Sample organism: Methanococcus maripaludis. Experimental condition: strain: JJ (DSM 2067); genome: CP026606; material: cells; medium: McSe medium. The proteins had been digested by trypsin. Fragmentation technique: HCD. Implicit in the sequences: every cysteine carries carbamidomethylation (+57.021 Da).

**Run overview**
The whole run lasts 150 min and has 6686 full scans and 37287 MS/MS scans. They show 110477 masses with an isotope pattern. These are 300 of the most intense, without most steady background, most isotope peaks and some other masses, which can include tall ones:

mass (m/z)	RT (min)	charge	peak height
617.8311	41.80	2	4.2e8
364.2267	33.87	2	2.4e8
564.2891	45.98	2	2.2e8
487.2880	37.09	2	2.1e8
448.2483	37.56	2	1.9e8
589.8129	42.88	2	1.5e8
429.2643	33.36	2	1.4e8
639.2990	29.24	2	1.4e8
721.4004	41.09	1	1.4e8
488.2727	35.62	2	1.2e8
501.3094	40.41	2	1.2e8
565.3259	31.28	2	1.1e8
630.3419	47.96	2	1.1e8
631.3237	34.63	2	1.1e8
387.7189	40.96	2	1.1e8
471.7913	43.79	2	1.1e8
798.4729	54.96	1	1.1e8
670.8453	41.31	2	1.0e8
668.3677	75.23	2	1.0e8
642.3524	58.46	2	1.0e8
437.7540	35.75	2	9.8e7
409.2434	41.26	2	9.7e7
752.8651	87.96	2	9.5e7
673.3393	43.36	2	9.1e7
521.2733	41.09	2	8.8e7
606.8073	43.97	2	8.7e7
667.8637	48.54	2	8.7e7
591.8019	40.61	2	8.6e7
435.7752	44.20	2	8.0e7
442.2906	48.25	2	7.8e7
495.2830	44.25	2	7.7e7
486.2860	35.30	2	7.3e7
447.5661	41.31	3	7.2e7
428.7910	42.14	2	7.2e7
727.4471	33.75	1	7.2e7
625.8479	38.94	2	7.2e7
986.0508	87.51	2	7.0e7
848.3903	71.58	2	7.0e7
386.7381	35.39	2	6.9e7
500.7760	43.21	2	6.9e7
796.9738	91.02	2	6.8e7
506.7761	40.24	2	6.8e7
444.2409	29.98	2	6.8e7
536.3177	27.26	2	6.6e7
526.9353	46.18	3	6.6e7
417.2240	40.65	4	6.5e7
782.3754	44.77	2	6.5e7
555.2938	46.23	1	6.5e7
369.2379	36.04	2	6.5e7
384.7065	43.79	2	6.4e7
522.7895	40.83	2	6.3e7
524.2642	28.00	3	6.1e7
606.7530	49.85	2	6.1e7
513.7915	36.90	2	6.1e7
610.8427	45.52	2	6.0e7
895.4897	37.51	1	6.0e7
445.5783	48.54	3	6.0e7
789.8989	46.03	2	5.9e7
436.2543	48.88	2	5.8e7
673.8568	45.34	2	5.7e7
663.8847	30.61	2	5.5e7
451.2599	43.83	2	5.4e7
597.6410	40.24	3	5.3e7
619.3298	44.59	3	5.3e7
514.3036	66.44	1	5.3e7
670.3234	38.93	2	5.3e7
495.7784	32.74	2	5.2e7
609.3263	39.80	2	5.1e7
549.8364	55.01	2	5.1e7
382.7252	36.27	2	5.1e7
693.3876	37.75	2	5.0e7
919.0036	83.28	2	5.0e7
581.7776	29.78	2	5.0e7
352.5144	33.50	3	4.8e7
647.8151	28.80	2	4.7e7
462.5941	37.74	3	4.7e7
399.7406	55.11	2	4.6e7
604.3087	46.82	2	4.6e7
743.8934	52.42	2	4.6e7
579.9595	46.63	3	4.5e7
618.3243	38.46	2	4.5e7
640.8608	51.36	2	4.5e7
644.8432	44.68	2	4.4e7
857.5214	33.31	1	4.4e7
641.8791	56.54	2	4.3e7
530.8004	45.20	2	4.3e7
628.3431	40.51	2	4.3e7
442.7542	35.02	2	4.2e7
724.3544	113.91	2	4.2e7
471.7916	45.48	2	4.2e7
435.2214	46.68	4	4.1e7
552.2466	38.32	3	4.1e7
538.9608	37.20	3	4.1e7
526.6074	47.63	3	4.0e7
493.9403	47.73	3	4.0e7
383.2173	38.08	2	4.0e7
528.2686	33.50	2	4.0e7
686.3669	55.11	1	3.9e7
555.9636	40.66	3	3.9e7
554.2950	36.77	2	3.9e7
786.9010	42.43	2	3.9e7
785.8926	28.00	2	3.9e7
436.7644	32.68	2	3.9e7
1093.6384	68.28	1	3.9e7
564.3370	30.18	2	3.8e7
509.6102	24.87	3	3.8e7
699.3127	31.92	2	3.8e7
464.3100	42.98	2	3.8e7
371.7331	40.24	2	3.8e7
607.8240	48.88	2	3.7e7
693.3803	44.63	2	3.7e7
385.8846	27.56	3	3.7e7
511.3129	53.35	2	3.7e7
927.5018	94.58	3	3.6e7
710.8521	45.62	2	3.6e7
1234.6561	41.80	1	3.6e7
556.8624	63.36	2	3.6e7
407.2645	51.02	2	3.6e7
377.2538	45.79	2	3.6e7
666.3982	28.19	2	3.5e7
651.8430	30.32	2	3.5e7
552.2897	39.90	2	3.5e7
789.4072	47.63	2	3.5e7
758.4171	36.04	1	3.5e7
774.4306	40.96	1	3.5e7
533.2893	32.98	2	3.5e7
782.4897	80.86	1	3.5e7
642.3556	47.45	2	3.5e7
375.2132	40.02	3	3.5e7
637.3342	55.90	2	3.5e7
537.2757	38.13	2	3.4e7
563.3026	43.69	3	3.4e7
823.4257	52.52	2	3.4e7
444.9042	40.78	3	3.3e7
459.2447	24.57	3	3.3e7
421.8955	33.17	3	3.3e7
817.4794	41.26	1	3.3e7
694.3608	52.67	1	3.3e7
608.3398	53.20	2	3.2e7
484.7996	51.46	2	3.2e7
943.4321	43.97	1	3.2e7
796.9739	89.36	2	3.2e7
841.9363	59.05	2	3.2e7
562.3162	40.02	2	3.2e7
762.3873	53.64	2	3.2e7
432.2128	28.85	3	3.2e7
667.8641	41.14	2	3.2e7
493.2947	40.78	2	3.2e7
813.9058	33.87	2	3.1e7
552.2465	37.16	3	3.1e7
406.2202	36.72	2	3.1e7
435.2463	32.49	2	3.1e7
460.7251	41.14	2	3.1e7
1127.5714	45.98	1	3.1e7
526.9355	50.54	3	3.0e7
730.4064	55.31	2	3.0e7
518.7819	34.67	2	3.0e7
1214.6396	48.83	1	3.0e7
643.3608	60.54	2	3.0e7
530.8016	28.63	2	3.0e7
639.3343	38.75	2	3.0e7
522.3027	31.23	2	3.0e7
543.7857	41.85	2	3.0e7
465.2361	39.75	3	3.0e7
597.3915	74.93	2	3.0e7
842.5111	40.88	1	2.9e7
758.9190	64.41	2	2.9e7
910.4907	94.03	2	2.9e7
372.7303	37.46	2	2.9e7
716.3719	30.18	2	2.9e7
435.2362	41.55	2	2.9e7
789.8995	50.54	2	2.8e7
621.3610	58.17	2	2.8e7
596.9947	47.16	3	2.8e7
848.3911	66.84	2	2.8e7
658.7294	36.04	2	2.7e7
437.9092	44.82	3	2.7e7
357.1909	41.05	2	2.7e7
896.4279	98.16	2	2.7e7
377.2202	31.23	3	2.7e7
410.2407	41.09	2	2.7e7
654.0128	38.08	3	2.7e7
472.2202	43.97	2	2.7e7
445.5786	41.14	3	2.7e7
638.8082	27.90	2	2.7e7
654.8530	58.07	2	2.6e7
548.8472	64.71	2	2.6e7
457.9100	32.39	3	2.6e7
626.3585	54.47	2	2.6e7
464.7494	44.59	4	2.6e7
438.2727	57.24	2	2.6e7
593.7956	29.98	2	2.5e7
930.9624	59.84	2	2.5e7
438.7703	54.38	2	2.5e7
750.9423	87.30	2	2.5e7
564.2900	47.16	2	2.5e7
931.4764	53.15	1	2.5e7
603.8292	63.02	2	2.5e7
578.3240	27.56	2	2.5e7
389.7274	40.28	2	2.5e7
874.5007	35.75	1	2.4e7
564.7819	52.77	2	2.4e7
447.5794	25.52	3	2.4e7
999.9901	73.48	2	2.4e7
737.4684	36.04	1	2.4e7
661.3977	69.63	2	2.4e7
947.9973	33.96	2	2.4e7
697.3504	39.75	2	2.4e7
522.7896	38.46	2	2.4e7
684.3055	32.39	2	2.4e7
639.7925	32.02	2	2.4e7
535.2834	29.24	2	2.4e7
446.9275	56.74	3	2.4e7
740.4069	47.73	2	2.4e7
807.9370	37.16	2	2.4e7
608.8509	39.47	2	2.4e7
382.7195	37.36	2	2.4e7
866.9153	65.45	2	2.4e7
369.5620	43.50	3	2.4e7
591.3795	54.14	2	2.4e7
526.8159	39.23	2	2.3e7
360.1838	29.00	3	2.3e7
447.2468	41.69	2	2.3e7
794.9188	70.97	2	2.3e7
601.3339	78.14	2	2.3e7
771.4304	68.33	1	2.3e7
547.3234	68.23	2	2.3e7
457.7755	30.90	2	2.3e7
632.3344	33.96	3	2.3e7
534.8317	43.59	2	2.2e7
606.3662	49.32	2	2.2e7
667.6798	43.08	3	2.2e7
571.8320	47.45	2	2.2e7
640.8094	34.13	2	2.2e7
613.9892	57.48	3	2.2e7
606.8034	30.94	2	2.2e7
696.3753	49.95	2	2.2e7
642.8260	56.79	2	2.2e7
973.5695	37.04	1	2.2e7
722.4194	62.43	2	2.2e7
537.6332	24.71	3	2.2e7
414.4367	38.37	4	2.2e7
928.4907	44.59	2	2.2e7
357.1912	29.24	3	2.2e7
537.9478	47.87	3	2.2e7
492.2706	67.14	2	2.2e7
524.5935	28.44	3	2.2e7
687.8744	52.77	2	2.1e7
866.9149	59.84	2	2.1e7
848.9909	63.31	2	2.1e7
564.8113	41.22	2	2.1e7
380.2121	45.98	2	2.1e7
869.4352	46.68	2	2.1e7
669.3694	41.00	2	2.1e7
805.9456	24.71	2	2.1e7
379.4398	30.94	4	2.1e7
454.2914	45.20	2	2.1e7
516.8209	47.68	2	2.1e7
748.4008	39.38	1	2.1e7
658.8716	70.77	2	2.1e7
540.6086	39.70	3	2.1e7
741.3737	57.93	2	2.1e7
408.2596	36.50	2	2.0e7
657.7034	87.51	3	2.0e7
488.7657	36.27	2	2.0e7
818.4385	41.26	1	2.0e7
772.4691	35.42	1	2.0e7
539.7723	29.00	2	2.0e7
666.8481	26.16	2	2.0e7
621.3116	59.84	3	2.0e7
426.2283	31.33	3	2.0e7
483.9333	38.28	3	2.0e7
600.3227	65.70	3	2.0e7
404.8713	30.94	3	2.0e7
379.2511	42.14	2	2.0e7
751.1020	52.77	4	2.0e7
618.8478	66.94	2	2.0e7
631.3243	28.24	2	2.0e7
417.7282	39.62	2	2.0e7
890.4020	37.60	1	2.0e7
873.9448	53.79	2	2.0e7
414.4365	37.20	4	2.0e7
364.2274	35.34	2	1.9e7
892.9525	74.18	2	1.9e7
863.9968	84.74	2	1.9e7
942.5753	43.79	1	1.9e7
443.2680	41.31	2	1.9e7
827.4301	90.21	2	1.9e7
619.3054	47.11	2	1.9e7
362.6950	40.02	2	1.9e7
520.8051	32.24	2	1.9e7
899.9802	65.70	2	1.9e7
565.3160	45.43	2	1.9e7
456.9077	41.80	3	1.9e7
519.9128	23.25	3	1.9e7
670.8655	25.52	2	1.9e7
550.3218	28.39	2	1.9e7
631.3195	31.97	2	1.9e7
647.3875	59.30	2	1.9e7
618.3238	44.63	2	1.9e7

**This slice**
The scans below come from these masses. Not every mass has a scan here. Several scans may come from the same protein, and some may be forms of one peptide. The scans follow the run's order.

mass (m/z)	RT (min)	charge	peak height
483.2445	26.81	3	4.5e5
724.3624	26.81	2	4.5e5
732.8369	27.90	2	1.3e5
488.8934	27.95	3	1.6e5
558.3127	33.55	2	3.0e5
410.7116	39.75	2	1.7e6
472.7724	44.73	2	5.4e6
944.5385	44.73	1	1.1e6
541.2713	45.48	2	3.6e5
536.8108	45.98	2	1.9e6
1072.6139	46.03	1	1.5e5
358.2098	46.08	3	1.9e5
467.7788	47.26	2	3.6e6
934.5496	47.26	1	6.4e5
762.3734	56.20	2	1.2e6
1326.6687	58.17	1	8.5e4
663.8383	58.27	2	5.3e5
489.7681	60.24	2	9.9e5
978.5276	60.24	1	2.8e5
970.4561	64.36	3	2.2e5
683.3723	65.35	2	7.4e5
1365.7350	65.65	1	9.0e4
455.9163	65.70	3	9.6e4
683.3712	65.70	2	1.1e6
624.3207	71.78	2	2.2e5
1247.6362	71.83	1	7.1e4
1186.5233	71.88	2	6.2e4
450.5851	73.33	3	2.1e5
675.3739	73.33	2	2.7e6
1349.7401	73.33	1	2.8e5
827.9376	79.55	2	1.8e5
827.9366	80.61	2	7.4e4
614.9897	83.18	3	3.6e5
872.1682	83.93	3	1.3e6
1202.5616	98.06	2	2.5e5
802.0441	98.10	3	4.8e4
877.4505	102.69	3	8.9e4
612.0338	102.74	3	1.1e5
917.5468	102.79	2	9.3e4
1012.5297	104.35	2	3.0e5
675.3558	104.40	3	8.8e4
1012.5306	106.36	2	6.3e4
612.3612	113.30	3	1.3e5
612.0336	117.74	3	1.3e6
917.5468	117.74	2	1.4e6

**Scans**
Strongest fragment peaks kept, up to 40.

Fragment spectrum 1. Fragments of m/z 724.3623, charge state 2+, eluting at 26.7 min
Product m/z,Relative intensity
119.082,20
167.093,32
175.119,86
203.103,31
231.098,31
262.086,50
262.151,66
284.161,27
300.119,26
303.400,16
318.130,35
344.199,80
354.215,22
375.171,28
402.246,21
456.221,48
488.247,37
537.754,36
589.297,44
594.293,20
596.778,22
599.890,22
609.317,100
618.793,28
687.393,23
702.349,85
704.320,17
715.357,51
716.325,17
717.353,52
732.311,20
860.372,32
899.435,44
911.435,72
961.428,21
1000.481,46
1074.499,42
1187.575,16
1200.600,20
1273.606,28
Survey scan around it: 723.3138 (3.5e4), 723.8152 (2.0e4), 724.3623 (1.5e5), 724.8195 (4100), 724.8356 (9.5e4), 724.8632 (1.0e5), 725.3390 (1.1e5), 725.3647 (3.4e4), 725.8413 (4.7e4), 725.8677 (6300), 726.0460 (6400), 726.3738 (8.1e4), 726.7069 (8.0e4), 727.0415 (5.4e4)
Fragment matches:
175.119: y1
203.103: a2
231.098: b2
300.119: b3-H2O
318.130: b3
402.246: y3
609.317: y11++
687.393: y5
715.357: precursor-H2O++
1000.481: y9-NH3
1200.600: y11-NH3
1273.606: b12
Top hit: TESLTGGDREVQR
Posterior probability: 0.90
Next best: none
Protein: Proteasome-activating nucleotidase (pan, Q6LWR0)

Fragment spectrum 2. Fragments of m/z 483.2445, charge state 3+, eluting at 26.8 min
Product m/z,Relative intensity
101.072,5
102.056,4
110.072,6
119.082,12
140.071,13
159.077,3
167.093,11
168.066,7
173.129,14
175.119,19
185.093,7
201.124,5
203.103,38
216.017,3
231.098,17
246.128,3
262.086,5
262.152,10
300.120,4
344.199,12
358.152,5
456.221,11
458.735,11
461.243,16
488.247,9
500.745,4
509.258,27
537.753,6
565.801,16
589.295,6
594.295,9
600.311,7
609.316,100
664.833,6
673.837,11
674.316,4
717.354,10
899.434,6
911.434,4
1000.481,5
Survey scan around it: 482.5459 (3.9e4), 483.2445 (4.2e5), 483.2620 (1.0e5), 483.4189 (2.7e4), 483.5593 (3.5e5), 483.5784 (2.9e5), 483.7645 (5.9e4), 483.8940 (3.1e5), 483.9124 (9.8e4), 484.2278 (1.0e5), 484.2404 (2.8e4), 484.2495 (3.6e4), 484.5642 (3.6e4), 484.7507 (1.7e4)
The same neutral mass as scan 1, at another charge and at about the same time. The peaks in common include scan 1's b2, y1 and y11++.
Fragment matches:
101.072: imm(Q)
102.056: imm(E)
159.077: internal TG
173.129: internal SL-CO
175.119: y1
201.124: internal SL
203.103: a2
231.098: b2
300.120: b3-H2O
344.199: y5++
458.735: y8++
500.745: y9-NH3++
509.258: y9++
565.801: y10++
600.311: y11-H2O++
609.316: y11++
664.833: y12-H2O++
673.837: y12++
1000.481: y9-NH3
Top hit: TESLTGGDREVQR
Posterior probability: 0.98
Next best: none
Protein: Proteasome-activating nucleotidase (pan, Q6LWR0)

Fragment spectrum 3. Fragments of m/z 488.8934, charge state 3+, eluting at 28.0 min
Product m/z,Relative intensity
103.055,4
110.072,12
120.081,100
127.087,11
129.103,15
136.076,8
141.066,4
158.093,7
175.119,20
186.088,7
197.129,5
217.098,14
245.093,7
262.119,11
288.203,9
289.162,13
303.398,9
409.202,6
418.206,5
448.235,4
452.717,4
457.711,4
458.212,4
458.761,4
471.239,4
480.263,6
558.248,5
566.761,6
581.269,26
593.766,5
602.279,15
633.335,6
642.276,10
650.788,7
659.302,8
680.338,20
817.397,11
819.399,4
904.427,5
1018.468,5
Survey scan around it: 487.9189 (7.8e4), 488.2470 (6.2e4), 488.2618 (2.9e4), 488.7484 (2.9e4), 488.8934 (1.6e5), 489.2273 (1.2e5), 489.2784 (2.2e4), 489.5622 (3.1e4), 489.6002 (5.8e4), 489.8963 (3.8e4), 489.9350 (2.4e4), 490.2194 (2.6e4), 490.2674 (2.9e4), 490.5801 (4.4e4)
Fragment matches:
110.072: imm(H)
120.081: imm(F)
136.076: imm(Y)
158.093: y1-NH3
175.119: y1
186.088: internal NA
245.093: b2-NH3
262.119: b2
289.162: y2
409.202: y6++
418.206: y3
452.717: y7++
558.248: y9-NH3++
566.761: y9++
581.269: y4
593.766: y10-NH3++
602.279: y10++
650.788: y11-NH3++
659.302: y11++
680.338: y5
817.397: y6
904.427: y7
1018.468: y8
Top hit: FNANNSHVYENR
Posterior probability: 0.99
Next best: none
Protein: HTH-type transcriptional regulator PuuR (puuR, A0A2L1CAJ6)

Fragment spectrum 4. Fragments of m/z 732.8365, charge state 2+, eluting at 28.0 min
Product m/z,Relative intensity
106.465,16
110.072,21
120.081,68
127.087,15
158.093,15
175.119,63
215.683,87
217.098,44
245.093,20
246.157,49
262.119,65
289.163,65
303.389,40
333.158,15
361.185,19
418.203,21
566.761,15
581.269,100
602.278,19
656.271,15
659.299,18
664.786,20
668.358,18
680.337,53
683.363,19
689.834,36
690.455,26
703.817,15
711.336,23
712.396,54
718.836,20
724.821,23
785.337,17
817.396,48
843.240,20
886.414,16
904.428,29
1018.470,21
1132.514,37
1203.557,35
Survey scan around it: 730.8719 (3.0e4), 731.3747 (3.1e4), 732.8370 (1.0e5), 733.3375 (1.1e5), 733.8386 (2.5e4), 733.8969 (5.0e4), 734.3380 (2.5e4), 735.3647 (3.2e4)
Same neutral mass as scan 3, at another charge and at about the same time. The peaks in common include that scan's y4, y5, y6, y7, y8, y9++, y10++ and y11++.
Fragment matches:
110.072: imm(H)
120.081: imm(F)
158.093: y1-NH3
175.119: y1
245.093: b2-NH3
262.119: b2
289.163: y2
333.158: b3
418.203: y3
566.761: y9++
581.269: y4
602.278: y10++
659.299: y11++
680.337: y5
785.337: b7
817.396: y6
886.414: y7-H2O
904.428: y7
1018.470: y8
1132.514: y9
1203.557: y10
Top hit: FNANNSHVYENR
Posterior probability: 0.99
Next best: none
Protein: HTH-type transcriptional regulator PuuR (puuR, A0A2L1CAJ6)

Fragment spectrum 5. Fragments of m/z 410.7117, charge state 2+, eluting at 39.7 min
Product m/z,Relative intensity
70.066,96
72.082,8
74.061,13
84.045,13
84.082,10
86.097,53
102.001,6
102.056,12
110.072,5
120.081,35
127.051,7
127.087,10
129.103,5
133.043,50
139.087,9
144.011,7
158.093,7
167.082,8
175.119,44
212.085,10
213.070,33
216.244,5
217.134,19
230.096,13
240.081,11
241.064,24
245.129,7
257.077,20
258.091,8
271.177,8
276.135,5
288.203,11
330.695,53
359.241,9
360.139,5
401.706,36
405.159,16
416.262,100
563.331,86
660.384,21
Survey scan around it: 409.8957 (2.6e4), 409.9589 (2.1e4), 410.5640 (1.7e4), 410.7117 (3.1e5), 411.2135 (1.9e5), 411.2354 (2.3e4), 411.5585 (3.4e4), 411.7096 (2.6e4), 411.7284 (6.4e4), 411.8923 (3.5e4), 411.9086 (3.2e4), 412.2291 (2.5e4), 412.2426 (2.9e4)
Fragment matches:
70.066: imm(P)
86.097: imm(L/I)
120.081: imm(F)
133.043: a1
158.093: y1-NH3
175.119: y1
217.134: internal PF-CO
230.096: a2
240.081: b2-H2O
245.129: internal PF
258.091: b2
271.177: y2-NH3
276.135: internal FGA
288.203: y2
330.695: y6++
359.241: y3
401.706: precursor-H2O++
405.159: b3
416.262: y4
563.331: y5
660.384: y6
Top hit: CPFGAIR
Posterior probability: 0.99
Next best: none
Protein: ATP-binding cassette subfamily E protein 1 (HNP85_001804, A0A8T4CPG6)

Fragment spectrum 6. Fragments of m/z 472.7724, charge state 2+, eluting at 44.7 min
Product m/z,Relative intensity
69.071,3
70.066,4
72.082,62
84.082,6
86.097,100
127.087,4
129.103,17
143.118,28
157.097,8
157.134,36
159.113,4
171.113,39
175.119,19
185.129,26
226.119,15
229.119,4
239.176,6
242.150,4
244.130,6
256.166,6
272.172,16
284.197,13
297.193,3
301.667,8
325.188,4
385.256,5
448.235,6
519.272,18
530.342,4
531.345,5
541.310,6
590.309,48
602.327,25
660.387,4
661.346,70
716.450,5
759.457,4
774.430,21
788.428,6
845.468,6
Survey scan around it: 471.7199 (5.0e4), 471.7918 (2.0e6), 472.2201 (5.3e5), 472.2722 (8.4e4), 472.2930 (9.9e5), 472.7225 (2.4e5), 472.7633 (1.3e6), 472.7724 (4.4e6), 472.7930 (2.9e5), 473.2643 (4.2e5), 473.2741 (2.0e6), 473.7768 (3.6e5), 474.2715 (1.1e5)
Fragment matches:
72.082: imm(V)
86.097: imm(L/I)
143.118: a2
157.134: internal AI-CO
171.113: b2
175.119: y1
185.129: internal AI
256.166: internal AIA
284.197: b3
448.235: y3
519.272: y4
590.309: y5
661.346: y6
774.430: y7
845.468: y8
Top hit: VAIAAACLR
Posterior probability: 0.99
Next best: none
Protein: ATP-binding cassette subfamily E protein 1 (HNP85_001804, A0A8T4CPG6)

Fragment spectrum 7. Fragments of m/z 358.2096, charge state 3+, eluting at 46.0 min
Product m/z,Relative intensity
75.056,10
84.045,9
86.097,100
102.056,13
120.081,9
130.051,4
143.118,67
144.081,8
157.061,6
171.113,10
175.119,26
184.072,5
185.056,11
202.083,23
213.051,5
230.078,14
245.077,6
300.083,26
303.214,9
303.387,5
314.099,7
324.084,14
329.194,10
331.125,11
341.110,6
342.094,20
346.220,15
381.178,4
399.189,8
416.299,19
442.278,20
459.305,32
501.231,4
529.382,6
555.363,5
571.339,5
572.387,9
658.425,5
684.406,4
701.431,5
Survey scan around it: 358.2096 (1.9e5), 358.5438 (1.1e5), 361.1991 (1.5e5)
Fragment matches:
84.045: imm(E-H2O)
86.097: imm(L/I)
102.056: imm(E)
175.119: y1
329.194: y2-NH3
346.220: y2
442.278: y3-NH3
459.305: y3
501.231: b4
555.363: y4-NH3
572.387: y4
684.406: y5-NH3
701.431: y5
Top hit: KENEILK(+43.01)R
Posterior probability: 0.90
Next best: none
Protein: Proteasome-activating nucleotidase (pan, Q6LWR0)

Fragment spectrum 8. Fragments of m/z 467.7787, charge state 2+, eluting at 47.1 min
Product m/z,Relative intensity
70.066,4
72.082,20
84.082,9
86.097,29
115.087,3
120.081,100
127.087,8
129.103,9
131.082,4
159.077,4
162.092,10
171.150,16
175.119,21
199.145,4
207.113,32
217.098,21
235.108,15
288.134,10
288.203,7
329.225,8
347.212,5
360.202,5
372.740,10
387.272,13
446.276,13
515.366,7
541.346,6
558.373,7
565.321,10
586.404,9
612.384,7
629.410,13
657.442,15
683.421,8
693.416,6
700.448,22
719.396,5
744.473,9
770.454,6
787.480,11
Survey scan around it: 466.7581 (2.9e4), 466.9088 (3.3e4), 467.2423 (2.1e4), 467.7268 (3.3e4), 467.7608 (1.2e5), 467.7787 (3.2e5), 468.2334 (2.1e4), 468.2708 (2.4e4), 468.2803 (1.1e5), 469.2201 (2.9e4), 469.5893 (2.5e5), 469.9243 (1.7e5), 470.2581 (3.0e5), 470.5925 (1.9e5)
Fragment matches:
72.082: imm(V)
86.097: imm(L/I)
120.081: imm(F)
131.082: internal SA-CO
159.077: internal SA
175.119: y1
207.113: a2
217.098: b2-H2O
235.108: b2
288.134: b3-H2O
288.203: y2
387.272: y3
541.346: y4-NH3
558.373: y4
612.384: y5-NH3
629.410: y5
683.421: y6-NH3
700.448: y6
770.454: y7-NH3
787.480: y7
Top hit: FSAAK(+43.01)VIR
Posterior probability: 0.90
Next best: none
Protein: ATP-binding cassette subfamily E protein 1 (HNP85_001804, A0A8T4CPG6)

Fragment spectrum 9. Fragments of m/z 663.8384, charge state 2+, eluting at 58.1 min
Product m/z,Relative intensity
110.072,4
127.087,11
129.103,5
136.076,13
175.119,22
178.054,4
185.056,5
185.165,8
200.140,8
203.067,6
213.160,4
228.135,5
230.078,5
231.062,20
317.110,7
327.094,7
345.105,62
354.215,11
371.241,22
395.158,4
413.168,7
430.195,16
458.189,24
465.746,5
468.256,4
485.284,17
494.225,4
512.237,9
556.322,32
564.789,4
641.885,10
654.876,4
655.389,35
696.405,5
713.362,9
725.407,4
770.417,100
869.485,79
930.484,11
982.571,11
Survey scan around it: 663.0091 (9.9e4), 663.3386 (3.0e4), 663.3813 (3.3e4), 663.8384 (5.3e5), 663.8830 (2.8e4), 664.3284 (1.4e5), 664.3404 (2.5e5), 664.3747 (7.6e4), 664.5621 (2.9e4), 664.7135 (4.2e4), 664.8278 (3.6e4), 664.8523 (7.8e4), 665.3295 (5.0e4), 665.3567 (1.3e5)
Fragment matches:
175.119: y1
185.165: internal LV-CO
200.140: internal NL-CO
203.067: a2
213.160: internal LV
228.135: internal NL
230.078: internal DN
231.062: b2
317.110: a3
327.094: b3-H2O
345.105: b3
354.215: y3-NH3
371.241: y3
430.195: a4
458.189: b4
468.256: y4-NH3
485.284: y4
556.322: y5
655.389: y6
770.417: y7
869.485: y8
982.571: y9
Top hit: DDNLVDVANPVR
Posterior probability: 0.99
Next best: none
Protein: Probable GTP 3',8-cyclase (moaA, A0A2L1C9F3)

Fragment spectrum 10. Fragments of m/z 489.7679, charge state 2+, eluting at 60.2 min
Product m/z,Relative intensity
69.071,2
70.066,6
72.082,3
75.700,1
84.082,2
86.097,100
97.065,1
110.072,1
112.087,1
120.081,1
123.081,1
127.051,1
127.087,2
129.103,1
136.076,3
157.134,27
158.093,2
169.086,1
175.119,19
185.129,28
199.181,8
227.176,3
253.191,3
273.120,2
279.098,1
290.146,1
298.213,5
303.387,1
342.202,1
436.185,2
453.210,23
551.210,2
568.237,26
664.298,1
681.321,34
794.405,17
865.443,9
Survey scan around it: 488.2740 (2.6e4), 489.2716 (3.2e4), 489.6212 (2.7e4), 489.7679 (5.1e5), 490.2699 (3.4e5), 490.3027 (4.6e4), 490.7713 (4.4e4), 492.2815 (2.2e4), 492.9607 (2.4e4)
Fragment matches:
86.097: imm(L/I)
112.087: imm(R-NH3)
136.076: imm(Y)
157.134: a2
158.093: y1-NH3
175.119: y1
185.129: b2
199.181: internal IL-CO
227.176: internal IL
273.120: y2-NH3
279.098: internal DY
290.146: y2
298.213: b3
342.202: internal ILD
436.185: y3-NH3
453.210: y3
551.210: y4-NH3
568.237: y4
664.298: y5-NH3
681.321: y5
794.405: y6
865.443: y7
Top hit: LAILDYDR
Posterior probability: 0.99
Next best: none
Protein: ATP-binding cassette subfamily E protein 1 (HNP85_001804, A0A8T4CPG6)

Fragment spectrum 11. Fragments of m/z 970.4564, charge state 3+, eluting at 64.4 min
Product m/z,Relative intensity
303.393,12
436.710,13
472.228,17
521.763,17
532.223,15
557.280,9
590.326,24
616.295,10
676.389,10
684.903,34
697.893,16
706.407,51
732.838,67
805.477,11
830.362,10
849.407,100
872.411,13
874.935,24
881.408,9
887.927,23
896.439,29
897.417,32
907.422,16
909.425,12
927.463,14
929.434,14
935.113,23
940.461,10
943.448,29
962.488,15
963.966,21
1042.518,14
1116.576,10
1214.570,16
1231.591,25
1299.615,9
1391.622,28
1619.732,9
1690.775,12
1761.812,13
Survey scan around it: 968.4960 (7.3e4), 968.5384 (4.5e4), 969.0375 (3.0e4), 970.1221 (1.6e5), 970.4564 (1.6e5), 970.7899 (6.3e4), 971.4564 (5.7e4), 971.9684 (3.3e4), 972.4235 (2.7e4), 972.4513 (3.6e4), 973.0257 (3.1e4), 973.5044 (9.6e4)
Fragment matches: none
Top hit: no peptide assigned

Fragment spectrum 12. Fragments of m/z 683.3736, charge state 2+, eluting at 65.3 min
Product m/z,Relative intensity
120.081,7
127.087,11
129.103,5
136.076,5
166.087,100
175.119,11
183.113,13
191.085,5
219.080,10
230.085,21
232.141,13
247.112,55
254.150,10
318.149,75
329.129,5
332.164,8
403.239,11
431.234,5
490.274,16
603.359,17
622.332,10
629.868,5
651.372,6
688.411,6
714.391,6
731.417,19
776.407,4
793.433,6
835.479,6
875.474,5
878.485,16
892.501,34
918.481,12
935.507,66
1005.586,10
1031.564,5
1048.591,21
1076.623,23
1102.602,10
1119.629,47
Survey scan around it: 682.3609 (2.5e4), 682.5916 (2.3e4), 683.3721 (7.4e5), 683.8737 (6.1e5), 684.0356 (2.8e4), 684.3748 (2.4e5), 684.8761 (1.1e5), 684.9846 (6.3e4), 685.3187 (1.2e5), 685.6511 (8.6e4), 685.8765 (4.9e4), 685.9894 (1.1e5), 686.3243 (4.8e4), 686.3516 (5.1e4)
Fragment matches:
120.081: imm(F)
175.119: y1
183.113: b2-CH4SO
191.085: internal M(+15.99)A-CO
219.080: internal M(+15.99)A
232.141: y2
247.112: b2
254.150: b3-CH4SO
318.149: b3
332.164: internal M(+15.99)AL
403.239: y3
431.234: b4
490.274: y4
603.359: y5
651.372: precursor-CH4SO++
714.391: y6-NH3
731.417: y6
878.485: y7
918.481: y8-NH3
935.507: y8
1031.564: y9-NH3
1048.591: y9
1102.602: y10-NH3
1119.629: y10
Top hit: VM(+15.99)ALGFQLSK(+43.01)GR
Posterior probability: 0.90
Next best: none
Protein: Fructose-1,6-bisphosphate aldolase/phosphatase (fbp, A0A2L1C9W3)

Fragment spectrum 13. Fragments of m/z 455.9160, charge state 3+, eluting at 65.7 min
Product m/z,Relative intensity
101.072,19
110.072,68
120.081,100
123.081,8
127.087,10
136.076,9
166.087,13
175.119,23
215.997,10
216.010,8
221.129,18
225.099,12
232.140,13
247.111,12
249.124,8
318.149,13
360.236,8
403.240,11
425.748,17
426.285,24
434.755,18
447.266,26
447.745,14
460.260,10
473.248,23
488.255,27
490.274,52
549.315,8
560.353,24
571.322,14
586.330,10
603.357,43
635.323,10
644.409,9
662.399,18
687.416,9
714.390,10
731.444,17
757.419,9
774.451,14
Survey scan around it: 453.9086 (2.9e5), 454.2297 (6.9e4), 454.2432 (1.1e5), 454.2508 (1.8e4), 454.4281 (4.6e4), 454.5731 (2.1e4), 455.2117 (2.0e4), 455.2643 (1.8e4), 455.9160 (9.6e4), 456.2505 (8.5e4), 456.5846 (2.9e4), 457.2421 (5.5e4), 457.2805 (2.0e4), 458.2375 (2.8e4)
Same neutral mass as scan 12, in a different charge state and at about the same time. Shared peaks include that scan's b2, b3, y1, y2, y3, y4 and y5.
Fragment matches:
101.072: imm(Q)
120.081: imm(F)
175.119: y1
232.140: y2
247.111: b2
318.149: b3
403.240: y3
460.260: a5
473.248: y4-NH3
488.255: b5
490.274: y4
571.322: b6-CH4SO
586.330: y5-NH3
603.357: y5
635.323: b6
714.390: y6-NH3
Top hit: VM(+15.99)ALGFQLSK(+43.01)GR
Posterior probability: 0.90
Next best: none
Protein: Fructose-1,6-bisphosphate aldolase/phosphatase (fbp, A0A2L1C9W3)

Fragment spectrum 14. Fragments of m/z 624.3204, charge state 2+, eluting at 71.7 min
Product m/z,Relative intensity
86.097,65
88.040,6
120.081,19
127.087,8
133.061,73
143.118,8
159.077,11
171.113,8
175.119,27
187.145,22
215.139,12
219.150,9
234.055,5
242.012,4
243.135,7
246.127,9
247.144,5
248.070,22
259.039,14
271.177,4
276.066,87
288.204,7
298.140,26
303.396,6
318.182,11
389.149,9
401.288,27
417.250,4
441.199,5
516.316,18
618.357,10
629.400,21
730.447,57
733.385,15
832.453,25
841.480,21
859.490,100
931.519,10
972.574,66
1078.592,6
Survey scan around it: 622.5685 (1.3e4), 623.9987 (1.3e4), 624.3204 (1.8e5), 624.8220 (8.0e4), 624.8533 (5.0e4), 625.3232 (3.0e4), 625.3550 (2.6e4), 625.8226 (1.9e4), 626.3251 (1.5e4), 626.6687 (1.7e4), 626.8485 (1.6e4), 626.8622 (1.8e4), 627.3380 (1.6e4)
Fragment matches:
86.097: imm(L/I)
88.040: a1
175.119: y1
187.145: internal TL-CO
215.139: internal TL
243.135: internal IE
248.070: a2
271.177: y2-NH3
276.066: b2
288.204: y2
389.149: b3
401.288: y3
516.316: y4
629.400: y5
730.447: y6
841.480: y7-H2O
859.490: y7
972.574: y8
Top hit: DCIETLDIIR
Posterior probability: 0.99
Next best: none
Protein: Uncharacterized protein (HNP87_001812, A0A2L1C8F3)
Likely co-fragmented peptide: AVFVVDATGTIR/2 at m/z 624.85, with b2 171.113, b3 318.182, b4 417.250, y6 618.357, y7 733.385, y8 832.453, y9 931.519, y10 1078.592

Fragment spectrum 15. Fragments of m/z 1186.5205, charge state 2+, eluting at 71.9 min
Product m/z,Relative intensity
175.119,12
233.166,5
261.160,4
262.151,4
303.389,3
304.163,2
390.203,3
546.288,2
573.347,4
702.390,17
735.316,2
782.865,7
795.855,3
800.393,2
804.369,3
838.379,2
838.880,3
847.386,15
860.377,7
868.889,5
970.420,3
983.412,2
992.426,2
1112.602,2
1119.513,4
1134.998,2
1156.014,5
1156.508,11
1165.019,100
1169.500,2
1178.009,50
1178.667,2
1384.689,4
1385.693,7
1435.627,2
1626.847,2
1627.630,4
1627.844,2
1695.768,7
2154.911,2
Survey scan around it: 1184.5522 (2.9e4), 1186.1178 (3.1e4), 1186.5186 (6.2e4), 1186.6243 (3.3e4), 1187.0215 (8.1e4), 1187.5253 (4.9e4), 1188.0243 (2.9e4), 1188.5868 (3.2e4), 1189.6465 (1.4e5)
Fragment matches:
175.119: y1
233.166: a2
261.160: b2
304.163: y2
390.203: b3
573.347: y4
702.390: y5
795.855: y12-NH3++
800.393: y6-NH3
804.369: y12++
860.377: y13-NH3++
868.889: y13++
983.412: y15-NH3++
1178.009: precursor-NH3++
Top hit: FLEMDEGCECK(+43.01)LDEIRER
Posterior probability: 0.25
Next best: none of these (confidence 0.75)
Protein: Fructose-1,6-bisphosphate aldolase/phosphatase (fbp, A0A2L1C9W3), if the peptide is right

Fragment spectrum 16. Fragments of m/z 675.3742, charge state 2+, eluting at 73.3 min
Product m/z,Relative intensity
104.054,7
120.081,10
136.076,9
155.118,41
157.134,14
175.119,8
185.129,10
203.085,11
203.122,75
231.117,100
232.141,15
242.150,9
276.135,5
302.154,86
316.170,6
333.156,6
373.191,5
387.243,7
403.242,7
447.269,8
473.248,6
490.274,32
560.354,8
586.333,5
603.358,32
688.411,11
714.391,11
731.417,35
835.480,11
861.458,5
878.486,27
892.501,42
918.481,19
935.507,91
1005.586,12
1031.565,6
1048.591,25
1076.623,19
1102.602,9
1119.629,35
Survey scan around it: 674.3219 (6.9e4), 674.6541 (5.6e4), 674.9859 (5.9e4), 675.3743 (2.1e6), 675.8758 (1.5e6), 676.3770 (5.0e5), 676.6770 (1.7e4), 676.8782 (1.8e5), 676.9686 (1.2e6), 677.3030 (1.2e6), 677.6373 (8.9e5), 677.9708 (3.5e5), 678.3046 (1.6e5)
Relative to scan 13, this peptide measures about 15.99 Da lighter. The peaks in common include that scan's y1, y2, y3, y4 and y5. Moved by the same mass: that scan's b2 to 231.117, b3 to 302.154.
Fragment matches:
104.054: imm(M)
120.081: imm(F)
157.134: internal AL-CO
175.119: y1
185.129: internal AL
203.085: internal MA
203.122: a2
231.117: b2
232.141: y2
242.150: internal QL
276.135: internal FQ
302.154: b3
316.170: internal MAL
333.156: internal GFQ
373.191: internal MALG
403.242: y3
473.248: y4-NH3
490.274: y4
586.333: y5-NH3
603.358: y5
714.391: y6-NH3
731.417: y6
861.458: y7-NH3
878.486: y7
918.481: y8-NH3
935.507: y8
1031.565: y9-NH3
1048.591: y9
1102.602: y10-NH3
1119.629: y10
Top hit: VMALGFQLSK(+43.01)GR
Posterior probability: 0.90
Next best: none
Protein: Fructose-1,6-bisphosphate aldolase/phosphatase (fbp, A0A2L1C9W3)

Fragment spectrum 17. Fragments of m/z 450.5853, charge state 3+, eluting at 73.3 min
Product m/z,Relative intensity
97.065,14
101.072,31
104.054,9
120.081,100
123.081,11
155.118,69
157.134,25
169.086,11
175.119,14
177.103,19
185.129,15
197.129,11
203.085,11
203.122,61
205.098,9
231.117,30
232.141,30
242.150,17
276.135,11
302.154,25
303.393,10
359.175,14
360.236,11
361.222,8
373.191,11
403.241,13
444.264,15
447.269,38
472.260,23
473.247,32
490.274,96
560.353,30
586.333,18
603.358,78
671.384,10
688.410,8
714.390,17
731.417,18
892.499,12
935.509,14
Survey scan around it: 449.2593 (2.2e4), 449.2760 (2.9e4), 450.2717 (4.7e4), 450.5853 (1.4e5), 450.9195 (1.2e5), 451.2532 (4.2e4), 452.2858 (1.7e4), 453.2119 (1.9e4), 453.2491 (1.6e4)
The same neutral mass as scan 16, in a different charge state and at about the same time. The peaks in common include that scan's b3, y1, y2, y3, y4, y5, y6 and y8.
Fragment matches:
101.072: imm(Q)
104.054: imm(M)
120.081: imm(F)
157.134: internal AL-CO
175.119: y1
177.103: internal GF-CO
185.129: internal AL
203.085: internal MA
203.122: a2
205.098: internal GF
231.117: b2
232.141: y2
242.150: internal QL
276.135: internal FQ
302.154: b3
373.191: internal MALG
403.241: y3
444.264: a5
472.260: b5
473.247: y4-NH3
490.274: y4
586.333: y5-NH3
603.358: y5
714.390: y6-NH3
731.417: y6
935.509: y8
Top hit: VMALGFQLSK(+43.01)GR
Posterior probability: 0.90
Next best: none
Protein: Fructose-1,6-bisphosphate aldolase/phosphatase (fbp, A0A2L1C9W3)

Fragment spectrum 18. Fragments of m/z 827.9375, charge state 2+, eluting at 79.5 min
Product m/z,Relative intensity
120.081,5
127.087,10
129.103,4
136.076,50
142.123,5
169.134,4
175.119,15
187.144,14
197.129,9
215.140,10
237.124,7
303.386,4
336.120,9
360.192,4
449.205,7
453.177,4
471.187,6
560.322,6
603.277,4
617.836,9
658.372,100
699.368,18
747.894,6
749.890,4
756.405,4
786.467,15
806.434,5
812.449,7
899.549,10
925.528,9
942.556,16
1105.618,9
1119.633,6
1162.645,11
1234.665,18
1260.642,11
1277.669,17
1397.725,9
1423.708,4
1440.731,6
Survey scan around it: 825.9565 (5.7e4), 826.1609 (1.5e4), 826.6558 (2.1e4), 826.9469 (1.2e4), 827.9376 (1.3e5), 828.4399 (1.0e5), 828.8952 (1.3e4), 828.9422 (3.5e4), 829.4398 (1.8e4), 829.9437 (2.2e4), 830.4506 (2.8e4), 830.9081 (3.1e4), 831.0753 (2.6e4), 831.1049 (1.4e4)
Fragment matches: none
Top hit: no peptide assigned

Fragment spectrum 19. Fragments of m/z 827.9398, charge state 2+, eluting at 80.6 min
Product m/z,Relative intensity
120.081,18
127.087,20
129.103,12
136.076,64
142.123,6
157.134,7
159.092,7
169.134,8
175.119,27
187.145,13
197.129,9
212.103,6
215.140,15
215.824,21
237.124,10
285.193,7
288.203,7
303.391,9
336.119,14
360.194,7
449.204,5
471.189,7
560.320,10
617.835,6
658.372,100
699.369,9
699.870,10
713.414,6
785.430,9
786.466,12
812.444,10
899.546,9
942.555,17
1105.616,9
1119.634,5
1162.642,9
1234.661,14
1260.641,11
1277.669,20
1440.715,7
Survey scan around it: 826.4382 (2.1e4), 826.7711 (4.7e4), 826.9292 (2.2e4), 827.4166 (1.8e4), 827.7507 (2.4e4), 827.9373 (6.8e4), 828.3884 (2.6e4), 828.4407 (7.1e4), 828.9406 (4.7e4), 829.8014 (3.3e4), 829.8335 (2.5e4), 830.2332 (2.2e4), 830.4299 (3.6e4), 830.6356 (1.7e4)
Fragment matches: none
Top hit: no reliable match

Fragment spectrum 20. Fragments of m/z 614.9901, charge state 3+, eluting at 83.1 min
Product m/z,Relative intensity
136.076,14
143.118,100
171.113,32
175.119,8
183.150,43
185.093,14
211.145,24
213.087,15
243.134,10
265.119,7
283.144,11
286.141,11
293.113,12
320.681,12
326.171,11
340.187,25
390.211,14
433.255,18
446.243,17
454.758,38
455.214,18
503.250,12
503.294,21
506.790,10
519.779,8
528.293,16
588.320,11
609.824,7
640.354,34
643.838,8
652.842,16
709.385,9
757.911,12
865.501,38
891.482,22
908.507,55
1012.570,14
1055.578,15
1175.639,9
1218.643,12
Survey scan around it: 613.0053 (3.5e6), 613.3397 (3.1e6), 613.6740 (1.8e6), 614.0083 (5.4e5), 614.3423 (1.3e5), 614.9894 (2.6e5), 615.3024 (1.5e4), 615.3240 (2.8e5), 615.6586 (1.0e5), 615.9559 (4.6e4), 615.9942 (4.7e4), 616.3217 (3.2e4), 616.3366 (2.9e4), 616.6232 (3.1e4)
Fragment matches: none
Top hit: not identified

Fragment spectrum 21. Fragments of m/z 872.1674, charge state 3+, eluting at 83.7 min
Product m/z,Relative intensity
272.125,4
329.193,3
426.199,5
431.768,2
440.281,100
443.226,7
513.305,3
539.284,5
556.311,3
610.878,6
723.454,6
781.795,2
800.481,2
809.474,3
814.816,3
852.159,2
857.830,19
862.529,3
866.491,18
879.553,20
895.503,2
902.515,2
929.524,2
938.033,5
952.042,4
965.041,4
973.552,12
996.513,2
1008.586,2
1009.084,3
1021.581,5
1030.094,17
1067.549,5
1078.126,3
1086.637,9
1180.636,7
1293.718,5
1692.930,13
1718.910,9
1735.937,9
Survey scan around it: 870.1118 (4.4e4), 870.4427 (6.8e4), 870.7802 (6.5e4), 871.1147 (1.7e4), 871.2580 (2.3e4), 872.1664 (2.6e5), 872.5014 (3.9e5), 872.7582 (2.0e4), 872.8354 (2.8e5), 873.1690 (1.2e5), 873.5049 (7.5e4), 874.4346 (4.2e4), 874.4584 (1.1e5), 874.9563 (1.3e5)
Fragment matches:
272.125: b3
329.193: y3
426.199: b4-NH3
431.768: y8-NH3++
440.281: y8++
443.226: b4
539.284: b5-NH3
556.311: b5
610.878: y11++
781.795: y21+++
814.816: y22+++
862.529: y8-NH3
866.491: precursor-NH3+++
879.553: y8
902.515: y16++
929.524: y17-NH3++
938.033: y17++
965.041: y18-NH3++
973.552: y18++
1021.581: y19-NH3++
1030.094: y19++
1078.126: y20-NH3++
1086.637: y20++
1718.910: b16-NH3
1735.937: b16
Top hit: GDVK(+43.01)IIAATNRPDILDPAILRPGR
Posterior probability: 0.40
Next best: none of these (confidence 0.60)
Protein: Proteasome-activating nucleotidase (pan, Q6LWR0), if the peptide is right

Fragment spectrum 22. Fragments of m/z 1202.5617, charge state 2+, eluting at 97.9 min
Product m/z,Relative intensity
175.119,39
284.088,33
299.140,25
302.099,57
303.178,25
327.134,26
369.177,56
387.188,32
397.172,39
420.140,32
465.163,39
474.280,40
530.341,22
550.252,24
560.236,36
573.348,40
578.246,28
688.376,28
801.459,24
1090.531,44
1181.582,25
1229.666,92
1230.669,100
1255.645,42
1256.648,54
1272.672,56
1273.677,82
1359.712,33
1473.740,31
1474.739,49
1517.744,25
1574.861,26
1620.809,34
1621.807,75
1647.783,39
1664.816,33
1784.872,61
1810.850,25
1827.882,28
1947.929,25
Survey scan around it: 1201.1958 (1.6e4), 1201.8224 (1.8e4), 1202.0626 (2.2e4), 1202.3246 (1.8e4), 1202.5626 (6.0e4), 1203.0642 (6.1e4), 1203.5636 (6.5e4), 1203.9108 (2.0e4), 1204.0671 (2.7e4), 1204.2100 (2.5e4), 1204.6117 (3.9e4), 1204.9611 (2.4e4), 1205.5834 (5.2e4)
Fragment matches:
175.119: y1
284.088: b3-H2O
302.099: b3
303.178: y2
397.172: b4-H2O
474.280: y3
550.252: a5
560.236: b5-H2O
573.348: y4
578.246: b5
688.376: y5
801.459: y6
1255.645: y10-NH3
1256.648: y10-NH3 M+1
1272.672: y10
1273.677: y10 M+1
Top hit: EGDIYYFDEPTSWLDVK(+43.01)QR
Posterior probability: 0.90
Next best: none
Protein: ATP-binding cassette subfamily E protein 1 (HNP85_001804, A0A8T4CPG6)

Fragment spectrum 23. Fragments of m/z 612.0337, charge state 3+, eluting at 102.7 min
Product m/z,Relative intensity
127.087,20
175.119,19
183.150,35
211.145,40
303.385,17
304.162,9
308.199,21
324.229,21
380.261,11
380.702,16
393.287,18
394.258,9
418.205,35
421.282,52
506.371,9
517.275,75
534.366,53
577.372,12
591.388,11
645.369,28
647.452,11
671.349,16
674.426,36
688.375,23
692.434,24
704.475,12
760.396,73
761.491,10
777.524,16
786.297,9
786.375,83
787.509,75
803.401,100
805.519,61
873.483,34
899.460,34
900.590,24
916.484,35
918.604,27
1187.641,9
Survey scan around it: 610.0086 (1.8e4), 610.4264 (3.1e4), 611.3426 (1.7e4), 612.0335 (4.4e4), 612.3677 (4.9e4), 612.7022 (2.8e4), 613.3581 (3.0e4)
Fragment matches:
175.119: y1
183.150: a2
211.145: b2
304.162: y2
308.199: b3
324.229: internal PLI
393.287: a4
418.205: y3
421.282: b4
506.371: a5
517.275: y4
534.366: b5
591.388: internal PPLILG
647.452: b6
671.349: y5-NH3
688.375: y5
704.475: b7
777.524: a8
786.375: y6-NH3
787.509: b8-H2O
803.401: y6
805.519: b8
899.460: y7-NH3
900.590: b9-H2O
916.484: y7
918.604: b9
1187.641: y10
Top hit: IPPLILGTILDK(+43.01)VNER
Posterior probability: 0.85
Next best: PIPLILGTILDK(+43.01)VNER (confidence 0.05)
The peaks leave doubt about the order of one residue pair.
Protein: Proteasome-activating nucleotidase (pan, Q6LWR0)

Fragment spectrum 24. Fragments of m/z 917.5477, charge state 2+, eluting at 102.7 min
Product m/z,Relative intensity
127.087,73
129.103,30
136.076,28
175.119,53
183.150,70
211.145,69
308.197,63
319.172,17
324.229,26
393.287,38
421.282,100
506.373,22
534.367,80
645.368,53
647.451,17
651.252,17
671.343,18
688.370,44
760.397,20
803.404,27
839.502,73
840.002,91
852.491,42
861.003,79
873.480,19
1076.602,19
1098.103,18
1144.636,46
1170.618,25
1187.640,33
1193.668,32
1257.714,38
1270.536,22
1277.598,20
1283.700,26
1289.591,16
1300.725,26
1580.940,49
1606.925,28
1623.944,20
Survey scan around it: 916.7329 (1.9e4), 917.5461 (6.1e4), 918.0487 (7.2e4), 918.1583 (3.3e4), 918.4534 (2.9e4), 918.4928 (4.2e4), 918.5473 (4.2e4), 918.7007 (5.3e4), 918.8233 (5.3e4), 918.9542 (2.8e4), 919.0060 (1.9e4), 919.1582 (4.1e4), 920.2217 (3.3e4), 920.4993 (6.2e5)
The same neutral mass and time as scan 23, whose b2, b3, b4, b5, b6, y5, y6 and y10 are here too. So this is probably the same peptide, though this scan can't settle it alone.
Fragment matches: none
Top hit: unknown

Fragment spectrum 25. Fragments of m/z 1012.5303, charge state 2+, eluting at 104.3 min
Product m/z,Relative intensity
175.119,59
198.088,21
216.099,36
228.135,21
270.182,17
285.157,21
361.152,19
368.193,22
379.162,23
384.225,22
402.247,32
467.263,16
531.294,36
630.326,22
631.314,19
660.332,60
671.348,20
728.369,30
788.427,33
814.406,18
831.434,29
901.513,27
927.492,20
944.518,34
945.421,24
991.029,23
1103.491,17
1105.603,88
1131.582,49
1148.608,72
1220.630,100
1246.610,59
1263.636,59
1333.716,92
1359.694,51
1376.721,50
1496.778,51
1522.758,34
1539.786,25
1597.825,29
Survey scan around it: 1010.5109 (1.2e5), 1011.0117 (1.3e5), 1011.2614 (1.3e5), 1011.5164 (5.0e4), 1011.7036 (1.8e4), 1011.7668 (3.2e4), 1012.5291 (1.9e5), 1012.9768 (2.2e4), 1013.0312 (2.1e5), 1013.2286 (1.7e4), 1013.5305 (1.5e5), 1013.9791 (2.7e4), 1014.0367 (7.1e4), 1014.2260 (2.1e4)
Fragment matches:
175.119: y1
198.088: internal NT-H2O
216.099: internal NT
228.135: internal IN
270.182: b3
285.157: internal GIN
361.152: internal NTY-H2O
379.162: internal NTY
384.225: b4
402.247: y3
467.263: b5-H2O
531.294: y4
630.326: b6-H2O
631.314: b6-NH3
660.332: y5
814.406: y6-NH3
831.434: y6
927.492: y7-NH3
944.518: y7
1131.582: y9-NH3
1148.608: y9
1246.610: y10-NH3
1263.636: y10
1359.694: y11-NH3
1376.721: y11
1522.758: y12-NH3
1539.786: y12
Top hit: VGINTYLDGFLK(+43.01)EENIR
Posterior probability: 0.90
Next best: none
Protein: ATP-binding cassette subfamily E protein 1 (HNP85_001804, A0A8T4CPG6)

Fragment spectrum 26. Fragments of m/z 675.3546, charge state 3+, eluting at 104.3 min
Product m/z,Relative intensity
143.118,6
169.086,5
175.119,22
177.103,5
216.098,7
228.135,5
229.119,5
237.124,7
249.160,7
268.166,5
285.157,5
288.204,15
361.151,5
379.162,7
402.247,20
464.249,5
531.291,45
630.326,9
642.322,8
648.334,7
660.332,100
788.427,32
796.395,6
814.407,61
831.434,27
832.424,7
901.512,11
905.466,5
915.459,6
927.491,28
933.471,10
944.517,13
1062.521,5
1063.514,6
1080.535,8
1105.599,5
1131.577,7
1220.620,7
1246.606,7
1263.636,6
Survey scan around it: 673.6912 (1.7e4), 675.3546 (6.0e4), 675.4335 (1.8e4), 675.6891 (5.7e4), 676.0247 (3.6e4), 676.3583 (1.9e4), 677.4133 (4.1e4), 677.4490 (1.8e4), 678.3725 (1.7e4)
Same neutral mass as scan 25, in a different charge state and at about the same time. Shared peaks include scan 25's y1, y3, y4, y5, y6, y7 and y10.
Fragment matches:
175.119: y1
216.098: internal NT
228.135: internal IN
229.119: internal LD
285.157: internal GIN
288.204: y2
361.151: internal NTY-H2O
379.162: internal NTY
402.247: y3
464.249: y7-NH3++
531.291: y4
630.326: b6-H2O
642.322: y5-H2O
648.334: b6
660.332: y5
814.407: y6-NH3
831.434: y6
915.459: b9-H2O
927.491: y7-NH3
933.471: b9
944.517: y7
1062.521: b10-H2O
1063.514: b10-NH3
1080.535: b10
1131.577: y9-NH3
1246.606: y10-NH3
1263.636: y10
Top hit: VGINTYLDGFLK(+43.01)EENIR
Posterior probability: 0.90
Next best: none
Protein: ATP-binding cassette subfamily E protein 1 (HNP85_001804, A0A8T4CPG6)

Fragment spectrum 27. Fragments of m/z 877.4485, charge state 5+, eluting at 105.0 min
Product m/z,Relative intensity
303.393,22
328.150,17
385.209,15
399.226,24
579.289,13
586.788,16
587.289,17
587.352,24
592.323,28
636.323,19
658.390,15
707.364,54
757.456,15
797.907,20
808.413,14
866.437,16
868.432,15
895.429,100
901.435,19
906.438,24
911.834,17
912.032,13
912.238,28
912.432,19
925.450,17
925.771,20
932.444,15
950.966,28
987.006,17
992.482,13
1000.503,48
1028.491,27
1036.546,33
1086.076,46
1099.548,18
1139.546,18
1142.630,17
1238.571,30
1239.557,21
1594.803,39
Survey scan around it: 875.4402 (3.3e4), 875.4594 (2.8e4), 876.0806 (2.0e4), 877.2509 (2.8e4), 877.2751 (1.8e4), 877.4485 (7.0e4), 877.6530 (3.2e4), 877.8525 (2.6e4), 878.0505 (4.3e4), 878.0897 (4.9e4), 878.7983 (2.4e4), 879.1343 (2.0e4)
Fragment matches: none
Top hit: no reliable match

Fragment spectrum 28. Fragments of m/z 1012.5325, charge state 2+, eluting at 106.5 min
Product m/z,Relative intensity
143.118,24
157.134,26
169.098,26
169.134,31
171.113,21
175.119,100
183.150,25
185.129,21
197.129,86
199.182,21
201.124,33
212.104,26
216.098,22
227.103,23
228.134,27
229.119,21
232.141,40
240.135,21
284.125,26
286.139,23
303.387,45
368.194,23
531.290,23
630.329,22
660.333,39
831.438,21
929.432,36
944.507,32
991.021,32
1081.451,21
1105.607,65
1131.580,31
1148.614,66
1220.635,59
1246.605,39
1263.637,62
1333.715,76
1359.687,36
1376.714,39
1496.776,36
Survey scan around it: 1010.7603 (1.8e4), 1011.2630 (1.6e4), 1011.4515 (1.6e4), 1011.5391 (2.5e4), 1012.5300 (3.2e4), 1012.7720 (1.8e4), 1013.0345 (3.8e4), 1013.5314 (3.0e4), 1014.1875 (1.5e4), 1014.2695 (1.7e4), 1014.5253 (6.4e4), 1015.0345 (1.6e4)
The same precursor as scan 25, but 2 min later. Shared peaks include scan 25's y1, y4, y5, y6, y7, y9, y10 and y11.
Fragment matches:
175.119: y1
286.139: internal LDG
531.290: y4
630.329: b6-H2O
660.333: y5
831.438: y6
944.507: y7
1131.580: y9-NH3
1148.614: y9
1246.605: y10-NH3
1263.637: y10
1359.687: y11-NH3
1376.714: y11
Top hit: VGINTYLDGFLK(+43.01)EENIR
Posterior probability: 0.90
Next best: none
Protein: ATP-binding cassette subfamily E protein 1 (HNP85_001804, A0A8T4CPG6)

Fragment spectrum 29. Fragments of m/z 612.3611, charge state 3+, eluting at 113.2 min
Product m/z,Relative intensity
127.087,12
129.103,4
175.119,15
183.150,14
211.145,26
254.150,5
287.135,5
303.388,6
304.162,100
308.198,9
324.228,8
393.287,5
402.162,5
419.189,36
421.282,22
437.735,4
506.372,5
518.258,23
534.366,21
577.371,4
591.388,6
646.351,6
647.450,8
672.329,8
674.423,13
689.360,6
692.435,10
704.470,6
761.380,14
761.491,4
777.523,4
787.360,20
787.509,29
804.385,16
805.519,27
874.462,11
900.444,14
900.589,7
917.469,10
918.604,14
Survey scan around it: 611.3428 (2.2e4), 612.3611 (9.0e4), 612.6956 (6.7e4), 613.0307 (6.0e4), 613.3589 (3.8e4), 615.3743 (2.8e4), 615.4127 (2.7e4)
Fragment matches: none
Top hit: no reliable match

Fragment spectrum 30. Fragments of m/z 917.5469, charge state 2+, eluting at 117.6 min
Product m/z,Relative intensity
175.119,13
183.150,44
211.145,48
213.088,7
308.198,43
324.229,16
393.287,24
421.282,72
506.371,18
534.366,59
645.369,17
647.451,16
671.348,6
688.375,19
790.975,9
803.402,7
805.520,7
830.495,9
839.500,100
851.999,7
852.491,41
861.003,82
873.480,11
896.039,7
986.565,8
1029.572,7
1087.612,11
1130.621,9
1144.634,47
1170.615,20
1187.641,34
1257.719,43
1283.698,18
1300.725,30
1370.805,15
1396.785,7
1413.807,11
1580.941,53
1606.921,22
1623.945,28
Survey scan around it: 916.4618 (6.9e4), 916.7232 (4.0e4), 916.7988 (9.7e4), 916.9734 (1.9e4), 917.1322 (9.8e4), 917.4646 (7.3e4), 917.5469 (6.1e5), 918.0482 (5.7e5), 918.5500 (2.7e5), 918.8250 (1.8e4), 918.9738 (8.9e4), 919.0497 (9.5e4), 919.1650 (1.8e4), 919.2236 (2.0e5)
Fragment matches:
175.119: y1
183.150: a2
211.145: b2
308.198: b3
324.229: internal PLI
393.287: a4
421.282: b4
506.371: a5
534.366: b5
647.451: b6
671.348: y5-NH3
688.375: y5
803.402: y6
805.520: b8
830.495: b15++
851.999: y15-H2O++
852.491: y15-NH3++
861.003: y15++
1029.572: y8
1130.621: y9
1170.615: y10-NH3
1187.641: y10
1283.698: y11-NH3
1300.725: y11
1396.785: y12-NH3
1413.807: y12
1606.921: y14-NH3
1623.945: y14
Top hit: IPPLILGTILDK(+43.01)VNER
Posterior probability: 0.40
Next best: none of these (confidence 0.60)
Protein: Proteasome-activating nucleotidase (pan, Q6LWR0), if the peptide is right

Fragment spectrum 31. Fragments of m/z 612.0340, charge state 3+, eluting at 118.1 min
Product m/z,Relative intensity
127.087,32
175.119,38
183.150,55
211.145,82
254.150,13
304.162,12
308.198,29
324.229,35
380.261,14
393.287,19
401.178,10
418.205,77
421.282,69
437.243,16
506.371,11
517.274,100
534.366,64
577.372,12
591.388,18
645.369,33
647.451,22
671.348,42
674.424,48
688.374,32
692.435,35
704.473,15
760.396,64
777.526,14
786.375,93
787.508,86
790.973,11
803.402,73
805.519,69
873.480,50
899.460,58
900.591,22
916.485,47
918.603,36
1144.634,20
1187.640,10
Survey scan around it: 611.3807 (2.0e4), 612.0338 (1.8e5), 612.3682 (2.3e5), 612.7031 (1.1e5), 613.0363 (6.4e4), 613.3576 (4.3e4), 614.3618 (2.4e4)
The same precursor as scan 23, but 15 min later. Recurring here: scan 23's y1, y2, y3, y4, y5, y6, y7 and y10.
Fragment matches:
175.119: y1
183.150: a2
211.145: b2
304.162: y2
308.198: b3
324.229: internal PLI
393.287: a4
401.178: y3-NH3
418.205: y3
421.282: b4
506.371: a5
517.274: y4
534.366: b5
591.388: internal PPLILG
647.451: b6
671.348: y5-NH3
688.374: y5
704.473: b7
777.526: a8
786.375: y6-NH3
787.508: b8-H2O
803.402: y6
805.519: b8
899.460: y7-NH3
900.591: b9-H2O
916.485: y7
918.603: b9
1187.640: y10
Top hit: IPPLILGTILDK(+43.01)VNER
Posterior probability: 0.80
Next best: PIPLILGTILDK(+43.01)VNER (confidence 0.05)
The peaks leave doubt about the order of one residue pair.
Protein: Proteasome-activating nucleotidase (pan, Q6LWR0), if the peptide is right

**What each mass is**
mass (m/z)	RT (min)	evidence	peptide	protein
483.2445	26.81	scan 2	TESLTGGDREVQR	pan
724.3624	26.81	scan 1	TESLTGGDREVQR	pan
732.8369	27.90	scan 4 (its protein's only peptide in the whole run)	FNANNSHVYENR	puuR (rests on one peptide)
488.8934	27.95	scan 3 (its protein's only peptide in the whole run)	FNANNSHVYENR	puuR (rests on one peptide)
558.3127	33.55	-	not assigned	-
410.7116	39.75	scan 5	CPFGAIR	ATP-binding cassette subfamily E protein 1 (A0A8T4CPG6)
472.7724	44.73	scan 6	VAIAAACLR	ATP-binding cassette subfamily E protein 1 (A0A8T4CPG6)
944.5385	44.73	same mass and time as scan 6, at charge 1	VAIAAACLR	ATP-binding cassette subfamily E protein 1 (A0A8T4CPG6)
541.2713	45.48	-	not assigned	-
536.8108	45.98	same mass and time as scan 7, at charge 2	KENEILK(+43.01)R	pan
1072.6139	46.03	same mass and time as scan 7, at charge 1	KENEILK(+43.01)R	pan
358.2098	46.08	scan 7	KENEILK(+43.01)R	pan
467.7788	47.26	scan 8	FSAAK(+43.01)VIR	ATP-binding cassette subfamily E protein 1 (A0A8T4CPG6)
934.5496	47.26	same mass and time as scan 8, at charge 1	FSAAK(+43.01)VIR	ATP-binding cassette subfamily E protein 1 (A0A8T4CPG6)
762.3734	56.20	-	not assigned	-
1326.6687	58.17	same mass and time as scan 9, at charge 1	DDNLVDVANPVR	moaA
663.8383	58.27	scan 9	DDNLVDVANPVR	moaA
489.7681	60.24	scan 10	LAILDYDR	ATP-binding cassette subfamily E protein 1 (A0A8T4CPG6)
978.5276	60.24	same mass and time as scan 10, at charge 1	LAILDYDR	ATP-binding cassette subfamily E protein 1 (A0A8T4CPG6)
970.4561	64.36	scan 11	not assigned	-
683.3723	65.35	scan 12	VM(+15.99)ALGFQLSK(+43.01)GR	fbp
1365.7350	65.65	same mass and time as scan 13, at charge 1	VM(+15.99)ALGFQLSK(+43.01)GR	fbp
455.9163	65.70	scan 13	VM(+15.99)ALGFQLSK(+43.01)GR	fbp
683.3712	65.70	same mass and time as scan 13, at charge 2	VM(+15.99)ALGFQLSK(+43.01)GR	fbp
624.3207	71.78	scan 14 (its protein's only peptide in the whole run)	DCIETLDIIR	Uncharacterized protein (A0A2L1C8F3) (rests on one peptide)
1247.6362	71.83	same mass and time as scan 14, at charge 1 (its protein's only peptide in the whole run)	DCIETLDIIR	Uncharacterized protein (A0A2L1C8F3) (rests on one peptide)
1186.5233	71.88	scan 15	FLEMDEGCECK(+43.01)LDEIRER (only a guess)	fbp, if the peptide is right
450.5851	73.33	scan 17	VMALGFQLSK(+43.01)GR	fbp
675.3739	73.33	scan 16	VMALGFQLSK(+43.01)GR	fbp
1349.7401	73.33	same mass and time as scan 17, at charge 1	VMALGFQLSK(+43.01)GR	fbp
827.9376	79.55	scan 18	not assigned	-
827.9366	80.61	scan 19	not assigned	-
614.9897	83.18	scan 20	not assigned	-
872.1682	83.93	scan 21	GDVK(+43.01)IIAATNRPDILDPAILRPGR (only a guess)	pan, if the peptide is right
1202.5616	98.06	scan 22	EGDIYYFDEPTSWLDVK(+43.01)QR	ATP-binding cassette subfamily E protein 1 (A0A8T4CPG6)
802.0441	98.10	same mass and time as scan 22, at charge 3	EGDIYYFDEPTSWLDVK(+43.01)QR	ATP-binding cassette subfamily E protein 1 (A0A8T4CPG6)
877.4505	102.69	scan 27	not assigned	-
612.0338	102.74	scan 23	IPPLILGTILDK(+43.01)VNER	pan
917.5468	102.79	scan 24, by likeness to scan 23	IPPLILGTILDK(+43.01)VNER	pan
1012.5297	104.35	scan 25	VGINTYLDGFLK(+43.01)EENIR	ATP-binding cassette subfamily E protein 1 (A0A8T4CPG6)
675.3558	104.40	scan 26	VGINTYLDGFLK(+43.01)EENIR	ATP-binding cassette subfamily E protein 1 (A0A8T4CPG6)
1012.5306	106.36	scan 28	VGINTYLDGFLK(+43.01)EENIR	ATP-binding cassette subfamily E protein 1 (A0A8T4CPG6)
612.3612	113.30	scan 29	not assigned	-
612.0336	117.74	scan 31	IPPLILGTILDK(+43.01)VNER (uncertain)	pan, if the peptide is right
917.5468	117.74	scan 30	IPPLILGTILDK(+43.01)VNER (only a guess)	pan, if the peptide is right

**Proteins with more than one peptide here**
- Scans 1, 2, 7 and 23: 3 peptides of Proteasome-activating nucleotidase (pan, Q6LWR0). These scans cover residues 53-60, 67-82 and 258-270 of its 407 residues. Scans 21, 30 and 31 may belong here too.
- Scans 5, 6, 8, 10, 22, 25, 26 and 28: 6 peptides of ATP-binding cassette subfamily E protein 1 (HNP85_001804, A0A8T4CPG6). These scans cover residues 4-11, 61-67, 221-256 and 302-318 of its 590 residues.